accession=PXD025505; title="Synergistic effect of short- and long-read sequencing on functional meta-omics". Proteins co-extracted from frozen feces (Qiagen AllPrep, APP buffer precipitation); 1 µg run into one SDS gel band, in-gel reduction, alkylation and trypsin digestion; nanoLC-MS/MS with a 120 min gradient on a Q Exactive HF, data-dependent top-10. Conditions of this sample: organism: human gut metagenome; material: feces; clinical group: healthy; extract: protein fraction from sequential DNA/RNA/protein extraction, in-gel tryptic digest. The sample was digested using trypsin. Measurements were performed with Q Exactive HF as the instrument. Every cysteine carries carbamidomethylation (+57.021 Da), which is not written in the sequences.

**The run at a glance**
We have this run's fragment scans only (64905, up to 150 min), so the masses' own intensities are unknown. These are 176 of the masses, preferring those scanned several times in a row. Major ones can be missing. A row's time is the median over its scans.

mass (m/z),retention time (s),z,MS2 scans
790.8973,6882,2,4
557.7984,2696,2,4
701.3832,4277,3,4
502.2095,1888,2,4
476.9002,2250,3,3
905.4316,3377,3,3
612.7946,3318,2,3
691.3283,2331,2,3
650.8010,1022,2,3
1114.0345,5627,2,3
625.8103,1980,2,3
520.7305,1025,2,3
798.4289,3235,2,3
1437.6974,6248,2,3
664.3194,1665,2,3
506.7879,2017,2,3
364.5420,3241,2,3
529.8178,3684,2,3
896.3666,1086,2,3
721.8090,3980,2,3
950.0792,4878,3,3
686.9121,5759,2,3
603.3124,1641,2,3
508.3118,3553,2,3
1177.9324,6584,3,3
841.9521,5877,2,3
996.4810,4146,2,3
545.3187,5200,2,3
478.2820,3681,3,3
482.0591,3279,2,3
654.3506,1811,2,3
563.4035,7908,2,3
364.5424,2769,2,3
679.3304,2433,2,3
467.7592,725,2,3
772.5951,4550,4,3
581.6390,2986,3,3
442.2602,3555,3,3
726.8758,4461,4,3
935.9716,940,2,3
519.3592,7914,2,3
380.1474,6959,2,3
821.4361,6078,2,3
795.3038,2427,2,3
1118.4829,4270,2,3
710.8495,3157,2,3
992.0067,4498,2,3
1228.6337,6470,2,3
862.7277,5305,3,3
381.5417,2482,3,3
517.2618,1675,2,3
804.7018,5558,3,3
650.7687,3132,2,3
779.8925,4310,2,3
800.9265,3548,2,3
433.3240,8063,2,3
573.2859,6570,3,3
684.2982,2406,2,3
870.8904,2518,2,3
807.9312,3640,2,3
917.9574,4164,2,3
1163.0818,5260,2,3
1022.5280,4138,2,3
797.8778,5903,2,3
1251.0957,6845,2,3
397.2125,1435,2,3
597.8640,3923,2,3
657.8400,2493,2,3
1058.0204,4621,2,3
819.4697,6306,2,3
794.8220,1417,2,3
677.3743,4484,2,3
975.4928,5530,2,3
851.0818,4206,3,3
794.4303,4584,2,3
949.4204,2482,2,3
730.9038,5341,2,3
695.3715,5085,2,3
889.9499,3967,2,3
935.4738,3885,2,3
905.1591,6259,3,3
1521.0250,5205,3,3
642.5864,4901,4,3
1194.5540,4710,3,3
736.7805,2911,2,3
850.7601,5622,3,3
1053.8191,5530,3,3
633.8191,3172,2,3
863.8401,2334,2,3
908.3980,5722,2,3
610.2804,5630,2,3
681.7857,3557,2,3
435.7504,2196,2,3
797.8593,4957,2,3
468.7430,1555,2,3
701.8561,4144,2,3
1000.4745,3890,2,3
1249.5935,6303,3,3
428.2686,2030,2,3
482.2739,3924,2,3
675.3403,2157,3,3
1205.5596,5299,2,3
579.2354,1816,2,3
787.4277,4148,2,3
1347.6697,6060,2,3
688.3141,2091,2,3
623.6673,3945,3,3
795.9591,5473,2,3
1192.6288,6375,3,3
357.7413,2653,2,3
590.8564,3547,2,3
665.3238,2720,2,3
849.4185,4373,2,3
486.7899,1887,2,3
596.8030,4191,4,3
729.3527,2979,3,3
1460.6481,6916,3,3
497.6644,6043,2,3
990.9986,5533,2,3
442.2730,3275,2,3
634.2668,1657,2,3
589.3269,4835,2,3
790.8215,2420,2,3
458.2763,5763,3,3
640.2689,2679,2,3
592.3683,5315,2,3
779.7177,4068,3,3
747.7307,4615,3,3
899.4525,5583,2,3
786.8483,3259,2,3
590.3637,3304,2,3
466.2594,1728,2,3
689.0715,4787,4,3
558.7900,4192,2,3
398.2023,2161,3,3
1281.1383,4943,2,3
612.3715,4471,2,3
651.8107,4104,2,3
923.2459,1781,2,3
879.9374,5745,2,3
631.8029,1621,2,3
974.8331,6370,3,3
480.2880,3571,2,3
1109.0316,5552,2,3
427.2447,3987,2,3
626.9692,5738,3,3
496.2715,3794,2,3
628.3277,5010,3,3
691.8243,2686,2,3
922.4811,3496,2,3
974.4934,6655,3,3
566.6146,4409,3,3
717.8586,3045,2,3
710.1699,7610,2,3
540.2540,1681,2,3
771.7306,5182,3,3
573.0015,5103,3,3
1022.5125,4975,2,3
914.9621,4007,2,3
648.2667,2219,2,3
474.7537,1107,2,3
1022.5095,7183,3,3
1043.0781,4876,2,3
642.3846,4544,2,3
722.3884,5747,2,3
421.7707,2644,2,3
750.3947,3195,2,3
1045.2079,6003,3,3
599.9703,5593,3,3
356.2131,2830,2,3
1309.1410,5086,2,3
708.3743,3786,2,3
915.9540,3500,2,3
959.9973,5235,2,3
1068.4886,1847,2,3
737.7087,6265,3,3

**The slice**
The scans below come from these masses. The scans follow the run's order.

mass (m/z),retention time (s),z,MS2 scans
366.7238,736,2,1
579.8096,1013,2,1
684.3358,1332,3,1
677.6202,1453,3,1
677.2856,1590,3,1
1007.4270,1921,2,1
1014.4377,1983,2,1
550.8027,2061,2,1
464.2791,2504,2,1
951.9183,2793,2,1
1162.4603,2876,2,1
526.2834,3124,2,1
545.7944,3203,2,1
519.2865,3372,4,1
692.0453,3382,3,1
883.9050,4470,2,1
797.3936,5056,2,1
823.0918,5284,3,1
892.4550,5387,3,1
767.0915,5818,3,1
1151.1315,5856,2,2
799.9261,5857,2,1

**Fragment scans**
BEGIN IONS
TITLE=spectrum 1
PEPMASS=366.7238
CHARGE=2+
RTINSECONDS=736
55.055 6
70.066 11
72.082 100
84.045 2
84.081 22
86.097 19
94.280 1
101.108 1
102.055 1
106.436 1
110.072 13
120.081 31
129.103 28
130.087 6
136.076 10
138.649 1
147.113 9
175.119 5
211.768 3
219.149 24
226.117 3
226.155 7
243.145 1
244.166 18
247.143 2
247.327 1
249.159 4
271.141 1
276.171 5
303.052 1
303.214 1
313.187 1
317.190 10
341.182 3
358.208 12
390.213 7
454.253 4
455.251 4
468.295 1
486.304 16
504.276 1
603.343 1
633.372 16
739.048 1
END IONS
Proposed peptides:
  KGGFVPK | 0.45
Annotation:
| m/z | ion |
|---|---|
| 70.066 | imm. P |
| 72.082 | imm. V |
| 84.081 | imm. K-17 |
| 101.108 | a1 |
| 120.081 | imm. F |
| 129.103 | y1-18 |
| 130.087 | y1-17 |
| 147.113 | y1 |
| 219.149 | int(FV-28) |
| 226.117 | b3-17 |
| 226.155 | y2-18 |
| 243.145 | b3 |
| 244.166 | y2 |
| 247.143 | int(FV) |
| 358.208 | precursor-17^2 |
| 390.213 | b4 |

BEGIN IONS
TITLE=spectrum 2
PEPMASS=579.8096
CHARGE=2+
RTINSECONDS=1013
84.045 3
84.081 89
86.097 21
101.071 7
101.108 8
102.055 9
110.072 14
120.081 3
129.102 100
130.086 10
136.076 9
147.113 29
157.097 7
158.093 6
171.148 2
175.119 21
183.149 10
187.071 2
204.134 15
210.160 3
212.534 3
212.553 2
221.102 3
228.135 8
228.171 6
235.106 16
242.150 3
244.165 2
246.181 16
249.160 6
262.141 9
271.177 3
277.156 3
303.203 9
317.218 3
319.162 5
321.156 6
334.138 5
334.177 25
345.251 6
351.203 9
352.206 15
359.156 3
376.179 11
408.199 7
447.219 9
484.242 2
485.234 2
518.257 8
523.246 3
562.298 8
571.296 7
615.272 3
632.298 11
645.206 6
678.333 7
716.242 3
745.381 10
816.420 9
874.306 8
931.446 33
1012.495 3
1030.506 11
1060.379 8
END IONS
Proposed peptides:
  KVDALNAANDK | 0.99
Annotation:
| m/z | ion |
|---|---|
| 84.081 | imm. K-17 |
| 86.097 | imm. L/I |
| 101.108 | a1 |
| 129.102 | y1-18 |
| 130.086 | y1-17 |
| 147.113 | y1 |
| 210.160 | b2-18 |
| 228.171 | b2 |
| 262.141 | y2 |
| 359.156 | y3-17 |
| 376.179 | y3 |
| 447.219 | y4 |
| 518.257 | y5 |
| 571.296 | precursor-17^2 |
| 615.272 | y6-17 |
| 632.298 | y6 |
| 745.381 | y7 |
| 816.420 | y8 |
| 931.446 | y9 |
| 1012.495 | b10 |
| 1030.506 | y10 |

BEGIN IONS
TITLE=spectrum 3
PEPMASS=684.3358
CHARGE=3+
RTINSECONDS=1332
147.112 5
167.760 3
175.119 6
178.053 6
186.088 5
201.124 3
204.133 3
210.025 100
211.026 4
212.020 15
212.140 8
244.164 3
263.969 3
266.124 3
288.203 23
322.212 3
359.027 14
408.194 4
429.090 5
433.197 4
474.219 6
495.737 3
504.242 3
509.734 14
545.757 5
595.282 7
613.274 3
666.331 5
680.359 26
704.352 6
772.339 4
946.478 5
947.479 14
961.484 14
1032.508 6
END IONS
Proposed peptides:
  KDVHDTHNAASGLSLANDGK selected as M+1 | 0.90
Annotation:
| m/z | ion |
|---|---|
| 147.112 | y1 |
| 204.133 | y2 |
| 408.194 | b7-18^2 |
| 433.197 | y4 |
| 474.219 | b8^2 |
| 504.242 | y5 |
| 509.734 | b9^2 |
| 595.282 | b5 |
| 704.352 | y7 |
| 961.484 | y10 |
| 1032.508 | y11 |

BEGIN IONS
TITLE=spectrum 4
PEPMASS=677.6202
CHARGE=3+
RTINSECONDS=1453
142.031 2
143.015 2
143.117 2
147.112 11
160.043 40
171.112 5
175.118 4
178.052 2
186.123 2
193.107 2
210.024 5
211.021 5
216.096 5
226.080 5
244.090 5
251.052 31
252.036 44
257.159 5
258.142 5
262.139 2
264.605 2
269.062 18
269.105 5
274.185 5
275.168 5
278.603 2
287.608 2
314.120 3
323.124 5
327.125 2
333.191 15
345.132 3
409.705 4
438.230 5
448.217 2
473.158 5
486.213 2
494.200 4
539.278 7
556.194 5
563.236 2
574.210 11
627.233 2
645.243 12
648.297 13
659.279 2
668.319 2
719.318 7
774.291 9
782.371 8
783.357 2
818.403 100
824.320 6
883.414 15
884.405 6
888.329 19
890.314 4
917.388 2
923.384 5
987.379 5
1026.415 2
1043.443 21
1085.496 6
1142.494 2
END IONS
Proposed peptides:
  HMGM[+15.9949]TAENVCTNETYQK selected as M+1 | 0.95
Annotation:
| m/z | ion |
|---|---|
| 147.112 | y1 |
| 257.159 | y2-18 |
| 258.142 | y2-17 |
| 269.105 | b2 |
| 275.168 | y2 |
| 278.603 | b5-18^2 |
| 287.608 | b5^2 |
| 314.120 | b6-18^2 |
| 323.124 | b6^2 |
| 438.230 | y3 |
| 473.158 | b4 |
| 494.200 | b9^2 |
| 539.278 | y4 |
| 556.194 | b5-18 |
| 563.236 | y9-17^2 |
| 574.210 | b5 |
| 627.233 | b6-18 |
| 645.243 | b6 |
| 668.319 | y5 |
| 774.291 | b7 |
| 782.371 | y6 |
| 883.414 | y7 |
| 888.329 | b8 |
| 987.379 | b9 |
| 1026.415 | y8-17 |
| 1043.443 | y8 |
| 1142.494 | y9 |

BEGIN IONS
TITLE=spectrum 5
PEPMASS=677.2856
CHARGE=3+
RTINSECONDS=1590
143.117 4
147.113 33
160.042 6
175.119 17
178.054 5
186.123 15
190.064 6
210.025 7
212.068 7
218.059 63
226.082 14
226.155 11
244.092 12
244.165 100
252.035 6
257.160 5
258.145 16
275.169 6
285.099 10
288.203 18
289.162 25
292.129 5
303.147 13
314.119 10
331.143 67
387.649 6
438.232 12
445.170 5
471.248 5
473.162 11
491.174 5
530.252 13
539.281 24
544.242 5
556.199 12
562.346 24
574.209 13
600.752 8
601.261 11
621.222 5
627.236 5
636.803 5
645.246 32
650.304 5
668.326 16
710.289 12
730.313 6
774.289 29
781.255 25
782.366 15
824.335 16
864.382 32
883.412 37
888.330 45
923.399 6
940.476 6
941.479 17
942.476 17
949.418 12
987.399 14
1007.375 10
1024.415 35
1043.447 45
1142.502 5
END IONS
Proposed peptides:
  HM[+15.9949]GMTAENVCTNETYQK | 0.95
  HMGM[+15.9949]TAENVCTNETYQK | 0.05
The peaks do not settle the modification site.
Annotation (best match):
| m/z | ion |
|---|---|
| 147.113 | y1 |
| 257.160 | y2-18 |
| 258.145 | y2-17 |
| 275.169 | y2 |
| 285.099 | b2 |
| 314.119 | b6-18^2 |
| 387.649 | b7^2 |
| 438.232 | y3 |
| 445.170 | a4 |
| 473.162 | b4 |
| 539.281 | y4 |
| 556.199 | b5-18 |
| 574.209 | b5 |
| 627.236 | b6-18 |
| 645.246 | b6 |
| 668.326 | y5 |
| 710.289 | b7-64 |
| 774.289 | b7 |
| 782.366 | y6 |
| 824.335 | b8-64 |
| 883.412 | y7 |
| 888.330 | b8 |
| 923.399 | b9-64 |
| 987.399 | b9 |
| 1043.447 | y8 |
| 1142.502 | y9 |

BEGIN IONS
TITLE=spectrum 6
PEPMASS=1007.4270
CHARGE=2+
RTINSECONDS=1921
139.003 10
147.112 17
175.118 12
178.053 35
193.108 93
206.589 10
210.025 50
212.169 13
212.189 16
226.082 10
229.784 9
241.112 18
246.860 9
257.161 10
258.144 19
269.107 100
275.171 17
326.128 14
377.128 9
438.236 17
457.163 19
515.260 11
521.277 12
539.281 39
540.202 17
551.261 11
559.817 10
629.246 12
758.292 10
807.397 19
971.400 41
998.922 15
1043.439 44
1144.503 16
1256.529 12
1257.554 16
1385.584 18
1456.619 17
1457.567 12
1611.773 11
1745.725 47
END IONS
Compared with scan 5, the neutral mass is about 16.00 Da lighter. The peaks in common include scan 5's y1, y2, y3, y4 and y8. Shifted by that mass: scan 5's b2 to 269.107, b4 to 457.163, b6 to 629.246, b7 to 758.292, b9 to 971.400.
Proposed peptides:
  HMGMTAENVCTNETYQK | 0.99
Annotation:
| m/z | ion |
|---|---|
| 147.112 | y1 |
| 241.112 | a2 |
| 257.161 | y2-18 |
| 258.144 | y2-17 |
| 269.107 | b2 |
| 275.171 | y2 |
| 326.128 | b3 |
| 438.236 | y3 |
| 457.163 | b4 |
| 521.277 | y4-18 |
| 539.281 | y4 |
| 540.202 | b5-18 |
| 629.246 | b6 |
| 758.292 | b7 |
| 971.400 | b9 |
| 998.922 | precursor-17^2 |
| 1043.439 | y8 |
| 1256.529 | y10 |
| 1385.584 | y11 |
| 1456.619 | y12 |
| 1457.567 | b13-18 |
| 1745.725 | y15 |

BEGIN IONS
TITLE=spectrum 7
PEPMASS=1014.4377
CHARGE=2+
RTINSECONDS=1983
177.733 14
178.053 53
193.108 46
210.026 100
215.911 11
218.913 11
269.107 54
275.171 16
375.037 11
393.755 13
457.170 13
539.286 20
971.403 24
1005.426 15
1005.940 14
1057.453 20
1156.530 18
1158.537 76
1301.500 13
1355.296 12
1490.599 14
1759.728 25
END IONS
Proposed peptides:
  HMGMTAENVCTNE[+14.0157]TYQK | 0.40
Annotation:
| m/z | ion |
|---|---|
| 269.107 | b2 |
| 275.171 | y2 |
| 457.170 | b4 |
| 539.286 | y4 |
| 971.403 | b9 |
| 1005.426 | precursor-18^2 |
| 1005.940 | precursor-17^2 |
| 1057.453 | y8 |
| 1156.530 | y9 |
| 1759.728 | y15 |

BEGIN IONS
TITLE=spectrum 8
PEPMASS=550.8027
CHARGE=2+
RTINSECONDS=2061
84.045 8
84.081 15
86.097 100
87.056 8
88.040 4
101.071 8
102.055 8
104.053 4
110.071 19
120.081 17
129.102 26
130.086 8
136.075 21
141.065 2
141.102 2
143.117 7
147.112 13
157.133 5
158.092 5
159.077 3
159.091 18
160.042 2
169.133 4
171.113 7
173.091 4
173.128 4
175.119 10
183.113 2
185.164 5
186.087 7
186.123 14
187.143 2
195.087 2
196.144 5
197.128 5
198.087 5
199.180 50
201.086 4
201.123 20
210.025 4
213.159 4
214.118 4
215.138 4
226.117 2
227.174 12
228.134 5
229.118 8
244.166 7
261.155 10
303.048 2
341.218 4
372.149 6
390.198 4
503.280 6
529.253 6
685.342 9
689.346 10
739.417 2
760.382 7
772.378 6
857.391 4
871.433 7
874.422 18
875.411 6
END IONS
Proposed peptides:
  LINAGEIENK | 0.99
Annotation:
| m/z | ion |
|---|---|
| 84.045 | imm. E-18 |
| 84.081 | imm. K-17 |
| 86.097 | imm. L/I |
| 87.056 | imm. N |
| 102.055 | imm. E |
| 129.102 | y1-18 |
| 130.086 | y1-17 |
| 147.112 | y1 |
| 199.180 | a2 |
| 227.174 | b2 |
| 261.155 | y2 |
| 341.218 | b3 |
| 372.149 | int(NAGE) |
| 390.198 | y3 |
| 503.280 | y4 |
| 689.346 | y6 |
| 760.382 | y7 |
| 857.391 | y8-17 |
| 874.422 | y8 |

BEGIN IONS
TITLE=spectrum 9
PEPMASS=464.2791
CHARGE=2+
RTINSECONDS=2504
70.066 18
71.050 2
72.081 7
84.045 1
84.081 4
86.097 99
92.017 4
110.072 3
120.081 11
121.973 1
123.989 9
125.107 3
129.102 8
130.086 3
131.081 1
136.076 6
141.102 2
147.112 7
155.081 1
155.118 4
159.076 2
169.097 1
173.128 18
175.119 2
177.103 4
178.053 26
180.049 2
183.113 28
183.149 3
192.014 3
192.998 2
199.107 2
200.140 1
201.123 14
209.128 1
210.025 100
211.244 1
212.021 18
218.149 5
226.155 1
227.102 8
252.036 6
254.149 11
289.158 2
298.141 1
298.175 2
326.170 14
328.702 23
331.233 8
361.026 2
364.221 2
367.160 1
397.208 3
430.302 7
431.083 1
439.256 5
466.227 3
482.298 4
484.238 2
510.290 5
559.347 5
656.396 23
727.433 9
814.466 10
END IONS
Proposed peptides:
  LSAPEVLAK | 0.99
Annotation:
| m/z | ion |
|---|---|
| 70.066 | imm. P |
| 72.081 | imm. V |
| 84.045 | imm. E-18 |
| 84.081 | imm. K-17 |
| 86.097 | imm. L/I |
| 129.102 | y1-18 |
| 130.086 | y1-17 |
| 131.081 | int(SA-28) |
| 141.102 | int(AP-28) |
| 147.112 | y1 |
| 159.076 | int(SA) |
| 169.097 | int(AP) |
| 173.128 | a2 |
| 183.113 | b2-18 |
| 199.107 | int(PE-28) |
| 200.140 | y2-18 |
| 201.123 | b2 |
| 218.149 | y2 |
| 227.102 | int(PE) |
| 254.149 | b3-18 |
| 298.141 | int(APE) |
| 326.170 | int(PEV) |
| 328.702 | y6^2 |
| 331.233 | y3 |
| 364.221 | y7^2 |
| 397.208 | int(APEV) |
| 430.302 | y4 |
| 439.256 | int(PEVL) |
| 510.290 | int(PEVLA) |
| 559.347 | y5 |
| 656.396 | y6 |
| 727.433 | y7 |
| 814.466 | y8 |

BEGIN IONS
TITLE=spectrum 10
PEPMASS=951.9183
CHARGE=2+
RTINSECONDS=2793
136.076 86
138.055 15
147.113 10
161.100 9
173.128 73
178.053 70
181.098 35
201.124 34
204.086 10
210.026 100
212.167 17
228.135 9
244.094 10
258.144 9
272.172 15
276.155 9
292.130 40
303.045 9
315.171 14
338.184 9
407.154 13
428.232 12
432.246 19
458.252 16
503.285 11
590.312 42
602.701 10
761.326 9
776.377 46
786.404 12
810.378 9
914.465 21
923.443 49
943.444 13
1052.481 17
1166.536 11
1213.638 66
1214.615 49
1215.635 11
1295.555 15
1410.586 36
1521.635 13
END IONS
Proposed peptides:
  TVYQDENEFGESAGVEK selected as M+1 | 0.70
  TVYQ[+0.9840]DENEFGESAGVEK | 0.25
Either deamidation, or the instrument picked a heavier isotope.
Annotation (best match):
| m/z | ion |
|---|---|
| 136.076 | imm. Y |
| 147.113 | y1 |
| 173.128 | a2 |
| 201.124 | b2 |
| 228.135 | int(AGV) |
| 244.094 | int(QD) |
| 258.144 | y2-18 |
| 276.155 | y2 |
| 292.130 | int(YQ) |
| 407.154 | int(YQD) |
| 432.246 | y4 |
| 503.285 | y5 |
| 590.312 | y6 |
| 761.326 | y14-17^2 |
| 776.377 | y8 |
| 923.443 | y9 |
| 1052.481 | y10 |
| 1166.536 | y11 |
| 1295.555 | y12 |
| 1410.586 | y13 |
| 1521.635 | y14-17 |

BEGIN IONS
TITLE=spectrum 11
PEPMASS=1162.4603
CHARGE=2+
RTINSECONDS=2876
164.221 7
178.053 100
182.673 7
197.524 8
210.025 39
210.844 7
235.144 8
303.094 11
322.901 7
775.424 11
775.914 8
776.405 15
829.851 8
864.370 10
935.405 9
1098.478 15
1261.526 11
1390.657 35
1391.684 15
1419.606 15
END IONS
Proposed peptides: unidentified

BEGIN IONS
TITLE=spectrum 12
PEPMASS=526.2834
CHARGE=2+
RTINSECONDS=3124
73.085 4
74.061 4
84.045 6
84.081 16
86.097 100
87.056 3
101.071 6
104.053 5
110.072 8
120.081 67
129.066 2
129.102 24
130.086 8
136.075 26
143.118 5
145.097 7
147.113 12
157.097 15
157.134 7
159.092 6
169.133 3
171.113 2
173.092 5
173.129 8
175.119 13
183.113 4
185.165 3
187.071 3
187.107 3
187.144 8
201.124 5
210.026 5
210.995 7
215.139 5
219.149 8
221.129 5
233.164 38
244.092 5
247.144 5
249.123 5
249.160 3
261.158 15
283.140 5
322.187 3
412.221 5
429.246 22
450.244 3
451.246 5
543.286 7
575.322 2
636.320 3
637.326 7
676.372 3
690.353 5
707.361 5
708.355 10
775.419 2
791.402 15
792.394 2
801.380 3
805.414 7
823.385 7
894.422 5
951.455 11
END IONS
Proposed peptides:
  LFTFNPANK | 0.99
Annotation:
| m/z | ion |
|---|---|
| 74.061 | imm. T |
| 84.081 | imm. K-17 |
| 86.097 | imm. L/I |
| 87.056 | imm. N |
| 120.081 | imm. F |
| 129.102 | y1-18 |
| 130.086 | y1-17 |
| 147.113 | y1 |
| 221.129 | int(FT-28) |
| 233.164 | a2 |
| 249.123 | int(FT) |
| 261.158 | b2 |
| 283.140 | int(NPA) |
| 412.221 | y4-17 |
| 429.246 | y4 |
| 543.286 | y5 |
| 690.353 | y6 |
| 791.402 | b7 |

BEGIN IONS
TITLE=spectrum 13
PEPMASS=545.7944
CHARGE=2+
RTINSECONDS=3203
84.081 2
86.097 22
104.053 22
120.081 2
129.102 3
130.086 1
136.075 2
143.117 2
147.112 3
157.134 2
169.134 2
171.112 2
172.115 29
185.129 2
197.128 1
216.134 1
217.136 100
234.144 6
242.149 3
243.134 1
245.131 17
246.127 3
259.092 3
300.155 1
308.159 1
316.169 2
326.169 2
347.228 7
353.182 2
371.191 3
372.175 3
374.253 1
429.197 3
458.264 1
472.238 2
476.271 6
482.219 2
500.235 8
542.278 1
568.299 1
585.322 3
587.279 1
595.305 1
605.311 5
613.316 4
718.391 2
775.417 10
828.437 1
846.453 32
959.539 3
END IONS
Proposed peptides:
  MIAGLEEISK | 0.99
Annotation:
| m/z | ion |
|---|---|
| 84.081 | imm. K-17 |
| 86.097 | imm. L/I |
| 104.053 | imm. M |
| 129.102 | y1-18 |
| 130.086 | y1-17 |
| 143.117 | int(GL-28) |
| 147.112 | y1 |
| 157.134 | int(IA-28) |
| 171.112 | int(GL) |
| 185.129 | int(IA) |
| 216.134 | y2-18 |
| 217.136 | a2 |
| 234.144 | y2 |
| 242.149 | int(IAG) |
| 243.134 | int(LE) |
| 245.131 | b2 |
| 259.092 | int(EE) |
| 300.155 | int(GLE) |
| 316.169 | b3 |
| 347.228 | y3 |
| 371.191 | int(AGLE) |
| 372.175 | int(LEE) |
| 429.197 | int(GLEE) |
| 458.264 | y4-18 |
| 476.271 | y4 |
| 605.311 | y5 |
| 718.391 | y6 |
| 775.417 | y7 |
| 828.437 | y8-18 |
| 846.453 | y8 |
| 959.539 | y9 |

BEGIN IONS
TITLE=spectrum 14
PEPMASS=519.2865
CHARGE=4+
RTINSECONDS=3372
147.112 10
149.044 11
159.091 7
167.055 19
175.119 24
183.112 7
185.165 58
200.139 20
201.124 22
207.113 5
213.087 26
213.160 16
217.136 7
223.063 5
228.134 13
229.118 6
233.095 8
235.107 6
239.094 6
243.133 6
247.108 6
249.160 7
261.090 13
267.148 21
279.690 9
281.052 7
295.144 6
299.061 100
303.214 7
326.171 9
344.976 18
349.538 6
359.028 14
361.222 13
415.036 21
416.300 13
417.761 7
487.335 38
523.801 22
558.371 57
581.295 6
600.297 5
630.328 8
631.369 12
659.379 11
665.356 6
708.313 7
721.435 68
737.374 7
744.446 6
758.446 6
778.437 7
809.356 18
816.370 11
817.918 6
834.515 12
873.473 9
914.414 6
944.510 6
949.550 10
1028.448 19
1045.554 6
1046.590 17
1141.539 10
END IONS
Proposed peptides:
  VINLDKESEPDIYAAIKR | 0.99
Annotation:
| m/z | ion |
|---|---|
| 175.119 | y1 |
| 185.165 | a2 |
| 200.139 | y3-17^2 |
| 201.124 | int(LD-28) |
| 207.113 | int(YA-28) |
| 213.087 | int(PD) |
| 213.160 | b2 |
| 228.134 | int(IN) |
| 229.118 | int(LD) |
| 235.107 | int(YA) |
| 279.690 | y5^2 |
| 303.214 | y2 |
| 326.171 | int(PDI) |
| 349.538 | y9^3 |
| 361.222 | y6^2 |
| 416.300 | y3 |
| 417.761 | y7^2 |
| 487.335 | y4 |
| 523.801 | y9^2 |
| 558.371 | y5 |
| 721.435 | y6 |
| 817.918 | y14^2 |
| 834.515 | y7 |
| 949.550 | y8 |
| 1046.590 | y9 |

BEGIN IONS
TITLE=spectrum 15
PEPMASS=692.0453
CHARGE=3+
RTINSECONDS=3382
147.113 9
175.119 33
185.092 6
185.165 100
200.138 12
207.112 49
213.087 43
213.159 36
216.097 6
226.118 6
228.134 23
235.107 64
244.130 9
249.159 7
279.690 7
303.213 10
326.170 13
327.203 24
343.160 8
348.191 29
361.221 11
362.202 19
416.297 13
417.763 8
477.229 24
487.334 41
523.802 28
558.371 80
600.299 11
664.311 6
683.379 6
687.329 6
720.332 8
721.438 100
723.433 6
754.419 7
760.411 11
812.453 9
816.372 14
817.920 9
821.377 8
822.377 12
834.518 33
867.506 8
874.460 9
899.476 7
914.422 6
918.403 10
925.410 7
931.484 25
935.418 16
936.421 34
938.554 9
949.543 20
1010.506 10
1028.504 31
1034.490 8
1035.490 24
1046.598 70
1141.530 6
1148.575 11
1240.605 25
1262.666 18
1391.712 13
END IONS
The same neutral mass as scan 14, at another charge and at about the same time. The peaks in common include that scan's y6, y6^2, y7, y7^2, y8, y9, y9^2 and y14^2.
Proposed peptides:
  VINLDKESEPDIYAAIKR | 0.99
Annotation:
| m/z | ion |
|---|---|
| 175.119 | y1 |
| 185.092 | int(PD-28) |
| 185.165 | a2 |
| 200.138 | y3-17^2 |
| 207.112 | int(YA-28) |
| 213.087 | int(PD) |
| 213.159 | b2 |
| 228.134 | int(IN) |
| 235.107 | int(YA) |
| 244.130 | int(DK) |
| 279.690 | y5^2 |
| 303.213 | y2 |
| 326.170 | int(PDI) |
| 327.203 | b3 |
| 343.160 | int(NLD) |
| 348.191 | int(IYA) |
| 361.221 | y6^2 |
| 416.297 | y3 |
| 417.763 | y7^2 |
| 487.334 | y4 |
| 523.802 | y9^2 |
| 558.371 | y5 |
| 721.438 | y6 |
| 760.411 | y13^2 |
| 812.453 | b7 |
| 817.920 | y14^2 |
| 834.518 | y7 |
| 874.460 | y15^2 |
| 899.476 | b8 |
| 931.484 | y16^2 |
| 949.543 | y8 |
| 1010.506 | b9-18 |
| 1046.598 | y9 |
| 1240.605 | b11 |
| 1262.666 | y11 |
| 1391.712 | y12 |

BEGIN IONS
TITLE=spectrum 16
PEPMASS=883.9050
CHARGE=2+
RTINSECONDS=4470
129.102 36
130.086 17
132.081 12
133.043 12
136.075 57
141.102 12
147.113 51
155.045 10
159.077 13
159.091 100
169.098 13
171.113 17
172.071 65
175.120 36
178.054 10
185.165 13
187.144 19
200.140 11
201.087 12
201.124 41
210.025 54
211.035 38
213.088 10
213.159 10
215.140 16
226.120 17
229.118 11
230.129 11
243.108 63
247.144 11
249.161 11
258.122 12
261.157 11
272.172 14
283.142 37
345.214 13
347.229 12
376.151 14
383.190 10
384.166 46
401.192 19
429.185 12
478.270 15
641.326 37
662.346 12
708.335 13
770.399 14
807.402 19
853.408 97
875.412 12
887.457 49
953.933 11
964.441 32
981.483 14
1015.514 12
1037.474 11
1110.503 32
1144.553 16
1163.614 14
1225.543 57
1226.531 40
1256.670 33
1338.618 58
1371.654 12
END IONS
Proposed peptides:
  GNAWLDEQPDYMSLK | 0.99
Annotation:
| m/z | ion |
|---|---|
| 129.102 | y1-18 |
| 130.086 | y1-17 |
| 136.075 | imm. Y |
| 147.113 | y1 |
| 155.045 | b2-17 |
| 159.091 | imm. W |
| 172.071 | b2 |
| 201.124 | int(SL) |
| 213.088 | int(PD) |
| 226.120 | int(QP) |
| 229.118 | int(LD) |
| 230.129 | int(AW-28) |
| 243.108 | b3 |
| 258.122 | int(AW) |
| 347.229 | y3 |
| 376.151 | int(PDY) |
| 401.192 | a4 |
| 429.185 | b4 |
| 478.270 | y4 |
| 641.326 | y5 |
| 853.408 | y7 |
| 964.441 | y8-17 |
| 981.483 | y8 |
| 1110.503 | y9 |
| 1225.543 | y10 |
| 1338.618 | y11 |

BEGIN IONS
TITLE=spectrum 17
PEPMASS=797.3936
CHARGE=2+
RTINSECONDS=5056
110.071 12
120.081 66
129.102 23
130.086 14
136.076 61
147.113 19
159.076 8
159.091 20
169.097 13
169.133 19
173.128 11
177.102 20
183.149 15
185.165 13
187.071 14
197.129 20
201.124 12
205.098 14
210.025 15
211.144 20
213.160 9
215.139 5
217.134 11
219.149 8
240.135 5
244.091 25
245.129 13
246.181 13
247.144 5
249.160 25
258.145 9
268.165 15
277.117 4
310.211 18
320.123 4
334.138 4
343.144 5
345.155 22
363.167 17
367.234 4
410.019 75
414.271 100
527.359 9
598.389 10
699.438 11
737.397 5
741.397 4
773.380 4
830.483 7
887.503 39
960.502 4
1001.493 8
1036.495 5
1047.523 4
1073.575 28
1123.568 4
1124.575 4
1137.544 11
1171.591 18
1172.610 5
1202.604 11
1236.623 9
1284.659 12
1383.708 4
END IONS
Proposed peptides:
  ADGFEWGMTALPAVK selected as M+1 | 0.99
Annotation:
| m/z | ion |
|---|---|
| 120.081 | imm. F |
| 129.102 | y1-18 |
| 130.086 | y1-17 |
| 147.113 | y1 |
| 159.076 | a2 |
| 159.091 | imm. W |
| 187.071 | b2 |
| 244.091 | b3 |
| 246.181 | y2 |
| 268.165 | int(PAV) |
| 320.123 | int(DGF) |
| 334.138 | int(GFE) |
| 414.271 | y4 |
| 527.359 | y5 |
| 598.389 | y6 |
| 699.438 | y7 |
| 830.483 | y8 |
| 887.503 | y9 |
| 1073.575 | y10 |
| 1202.604 | y11 |

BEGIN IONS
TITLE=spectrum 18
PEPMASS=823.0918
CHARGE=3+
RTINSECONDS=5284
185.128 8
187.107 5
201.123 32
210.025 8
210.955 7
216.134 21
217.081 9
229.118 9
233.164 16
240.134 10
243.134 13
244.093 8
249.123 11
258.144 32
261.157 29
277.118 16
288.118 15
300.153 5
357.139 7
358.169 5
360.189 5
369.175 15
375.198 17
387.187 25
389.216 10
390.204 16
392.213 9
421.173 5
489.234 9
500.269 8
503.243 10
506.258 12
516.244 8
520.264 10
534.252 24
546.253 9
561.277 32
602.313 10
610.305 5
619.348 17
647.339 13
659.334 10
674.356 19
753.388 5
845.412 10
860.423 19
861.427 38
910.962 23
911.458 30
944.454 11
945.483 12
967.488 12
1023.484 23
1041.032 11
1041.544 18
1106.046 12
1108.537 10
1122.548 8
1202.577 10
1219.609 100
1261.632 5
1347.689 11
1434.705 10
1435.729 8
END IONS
Proposed peptides:
  SGIEFIVSEASKPVYGEIWNNK | 0.99
Annotation:
| m/z | ion |
|---|---|
| 187.107 | int(VS) |
| 216.134 | int(SK) |
| 217.081 | int(SE) |
| 240.134 | b3-18 |
| 243.134 | int(IE) |
| 249.123 | int(EF-28) |
| 258.144 | b3 |
| 261.157 | y2 |
| 277.118 | int(EF) |
| 288.118 | int(SEA) |
| 300.153 | int(GIE) |
| 358.169 | y3-17 |
| 360.189 | int(PVY) |
| 369.175 | b4-18 |
| 375.198 | y3 |
| 387.187 | b4 |
| 390.204 | int(IEF) |
| 503.243 | y8-18^2 |
| 506.258 | a5 |
| 516.244 | b5-18 |
| 534.252 | b5 |
| 546.253 | int(PVYGE) |
| 561.277 | y4 |
| 610.305 | y10^2 |
| 647.339 | b6 |
| 659.334 | int(PVYGEI) |
| 674.356 | y5 |
| 753.388 | y13^2 |
| 860.423 | y7 |
| 861.427 | y15^2 |
| 910.962 | y16^2 |
| 911.458 | y16^2 M+1 |
| 945.483 | b18-17^2 |
| 967.488 | y17^2 |
| 1023.484 | y8 |
| 1041.032 | y18^2 |
| 1122.548 | y9 |
| 1202.577 | y10-17 |
| 1219.609 | y10 |
| 1347.689 | y11 |

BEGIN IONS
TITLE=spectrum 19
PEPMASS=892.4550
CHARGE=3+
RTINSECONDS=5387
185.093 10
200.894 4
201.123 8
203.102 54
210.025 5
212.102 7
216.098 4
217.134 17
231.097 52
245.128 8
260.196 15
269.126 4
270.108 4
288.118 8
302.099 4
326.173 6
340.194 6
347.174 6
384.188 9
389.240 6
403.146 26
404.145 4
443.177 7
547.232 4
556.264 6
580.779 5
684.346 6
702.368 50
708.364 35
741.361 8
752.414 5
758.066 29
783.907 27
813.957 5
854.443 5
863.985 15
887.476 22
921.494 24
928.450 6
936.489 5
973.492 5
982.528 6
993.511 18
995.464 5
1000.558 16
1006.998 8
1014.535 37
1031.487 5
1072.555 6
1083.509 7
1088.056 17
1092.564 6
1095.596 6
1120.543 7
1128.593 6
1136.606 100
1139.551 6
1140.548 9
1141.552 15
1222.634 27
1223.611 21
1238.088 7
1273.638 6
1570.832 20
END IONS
Proposed peptides:
  TEGDPFWDTIRDQILGKPSEEIK selected as M+1 | 0.99
Annotation:
| m/z | ion |
|---|---|
| 185.093 | int(PS) |
| 203.102 | a2 |
| 217.134 | int(PF-28) |
| 231.097 | b2 |
| 245.128 | int(PF) |
| 260.196 | y2 |
| 270.108 | b3-18 |
| 288.118 | b3 |
| 302.099 | int(EGD) |
| 389.240 | y3 |
| 403.146 | b4 |
| 443.177 | int(PSEE) |
| 684.346 | y6-18 |
| 702.368 | y6 |
| 863.985 | y15^2 |
| 887.476 | y8 |
| 921.494 | y16^2 |
| 1000.558 | y9 |
| 1014.535 | y17^2 |
| 1088.056 | y18^2 |
| 1136.606 | y19^2 |
| 1222.634 | y21^2 |

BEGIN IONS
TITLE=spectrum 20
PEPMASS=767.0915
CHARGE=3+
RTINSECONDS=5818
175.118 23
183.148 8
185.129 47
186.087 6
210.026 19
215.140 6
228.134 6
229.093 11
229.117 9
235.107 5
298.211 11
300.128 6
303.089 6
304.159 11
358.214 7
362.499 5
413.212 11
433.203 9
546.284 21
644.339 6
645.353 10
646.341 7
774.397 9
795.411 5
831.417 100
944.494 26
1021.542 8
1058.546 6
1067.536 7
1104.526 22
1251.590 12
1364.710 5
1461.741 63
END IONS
Proposed peptides:
  LALANNLKPIFCIGEVLEER | 0.99
Annotation:
| m/z | ion |
|---|---|
| 175.118 | y1 |
| 185.129 | b2 |
| 186.087 | int(AN) |
| 228.134 | int(NL) |
| 229.093 | int(NN) |
| 229.117 | int(EV) |
| 298.211 | b3 |
| 300.128 | int(ANN) |
| 304.159 | y2 |
| 358.214 | int(PIF) |
| 413.212 | int(LANN) |
| 433.203 | y3 |
| 546.284 | y4 |
| 645.353 | y5 |
| 774.397 | y6 |
| 795.411 | y13^2 |
| 831.417 | y7 |
| 944.494 | y8 |
| 1104.526 | y9 |
| 1251.590 | y10 |
| 1461.741 | y12 |

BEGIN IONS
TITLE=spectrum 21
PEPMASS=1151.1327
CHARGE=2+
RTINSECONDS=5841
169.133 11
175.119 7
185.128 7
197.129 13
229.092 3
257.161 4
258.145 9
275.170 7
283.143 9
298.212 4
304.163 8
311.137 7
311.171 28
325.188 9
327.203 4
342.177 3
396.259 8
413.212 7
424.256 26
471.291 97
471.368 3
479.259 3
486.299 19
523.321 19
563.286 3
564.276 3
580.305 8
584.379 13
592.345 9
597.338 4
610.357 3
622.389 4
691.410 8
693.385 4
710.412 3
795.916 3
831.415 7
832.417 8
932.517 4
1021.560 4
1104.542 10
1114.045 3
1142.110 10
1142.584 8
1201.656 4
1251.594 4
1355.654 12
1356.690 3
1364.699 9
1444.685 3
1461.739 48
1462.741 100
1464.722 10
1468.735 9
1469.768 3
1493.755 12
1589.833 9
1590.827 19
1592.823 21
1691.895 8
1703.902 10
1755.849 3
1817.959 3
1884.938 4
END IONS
Proposed peptides:
  LALANNLKPIFCIGEVLEER selected as M+2 | 0.99
Annotation:
| m/z | ion |
|---|---|
| 175.119 | y1 |
| 185.128 | b2 |
| 298.212 | b3 |
| 304.163 | y2 |
| 580.305 | b6-17 |
| 597.338 | b6 |
| 693.385 | b7-17 |
| 710.412 | b7 |
| 831.415 | y7 |
| 832.417 | y7 M+1 |
| 1104.542 | y9 |
| 1251.594 | y10 |
| 1364.699 | y11 |
| 1461.739 | y12 |
| 1462.741 | y12 M+1 |
| 1589.833 | y13 |
| 1590.827 | y13 M+1 |

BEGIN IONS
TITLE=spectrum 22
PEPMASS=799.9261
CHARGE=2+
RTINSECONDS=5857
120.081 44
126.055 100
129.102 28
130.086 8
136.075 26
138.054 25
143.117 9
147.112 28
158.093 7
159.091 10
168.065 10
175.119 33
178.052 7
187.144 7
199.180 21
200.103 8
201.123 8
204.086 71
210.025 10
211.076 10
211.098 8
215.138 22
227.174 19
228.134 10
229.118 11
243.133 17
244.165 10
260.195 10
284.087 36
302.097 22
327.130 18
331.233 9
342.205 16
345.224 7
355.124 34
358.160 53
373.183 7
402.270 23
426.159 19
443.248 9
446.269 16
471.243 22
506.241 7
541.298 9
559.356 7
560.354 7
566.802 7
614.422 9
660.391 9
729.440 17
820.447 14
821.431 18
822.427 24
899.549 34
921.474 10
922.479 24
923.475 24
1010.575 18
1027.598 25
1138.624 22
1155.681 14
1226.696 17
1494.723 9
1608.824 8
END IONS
Proposed peptides:
  EGDAAQQVADLVAALK | 0.99
Annotation:
| m/z | ion |
|---|---|
| 129.102 | y1-18 |
| 130.086 | y1-17 |
| 147.112 | y1 |
| 260.195 | y2 |
| 284.087 | b3-18 |
| 302.097 | b3 |
| 331.233 | y3 |
| 355.124 | b4-18 |
| 402.270 | y4 |
| 426.159 | b5-18 |
| 614.422 | y6 |
| 729.440 | y7 |
| 899.549 | y9 |
| 1010.575 | y10-17 |
| 1027.598 | y10 |
| 1138.624 | y11-17 |
| 1155.681 | y11 |
| 1226.696 | y12 |

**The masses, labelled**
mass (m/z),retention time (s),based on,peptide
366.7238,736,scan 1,KGGFVPK (only a guess)
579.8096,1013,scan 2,KVDALNAANDK
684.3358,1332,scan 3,KDVHDTHNAASGLSLANDGK selected as M+1
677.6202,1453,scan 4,HMGM[+15.9949]TAENVCTNETYQK selected as M+1
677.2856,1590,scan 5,HM[+15.9949]GMTAENVCTNETYQK (site uncertain)
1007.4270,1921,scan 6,HMGMTAENVCTNETYQK
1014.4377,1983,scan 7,HMGMTAENVCTNE[+14.0157]TYQK (only a guess)
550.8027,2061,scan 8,LINAGEIENK
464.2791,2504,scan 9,LSAPEVLAK
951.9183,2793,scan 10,TVYQDENEFGESAGVEK selected as M+1 (uncertain)
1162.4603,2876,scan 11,unknown
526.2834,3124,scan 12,LFTFNPANK
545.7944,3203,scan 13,MIAGLEEISK
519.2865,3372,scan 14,VINLDKESEPDIYAAIKR
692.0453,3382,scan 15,VINLDKESEPDIYAAIKR
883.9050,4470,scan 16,GNAWLDEQPDYMSLK
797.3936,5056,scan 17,ADGFEWGMTALPAVK selected as M+1
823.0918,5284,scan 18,SGIEFIVSEASKPVYGEIWNNK
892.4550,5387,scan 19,TEGDPFWDTIRDQILGKPSEEIK selected as M+1
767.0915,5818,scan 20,LALANNLKPIFCIGEVLEER
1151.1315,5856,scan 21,LALANNLKPIFCIGEVLEER selected as M+2
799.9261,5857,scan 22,EGDAAQQVADLVAALK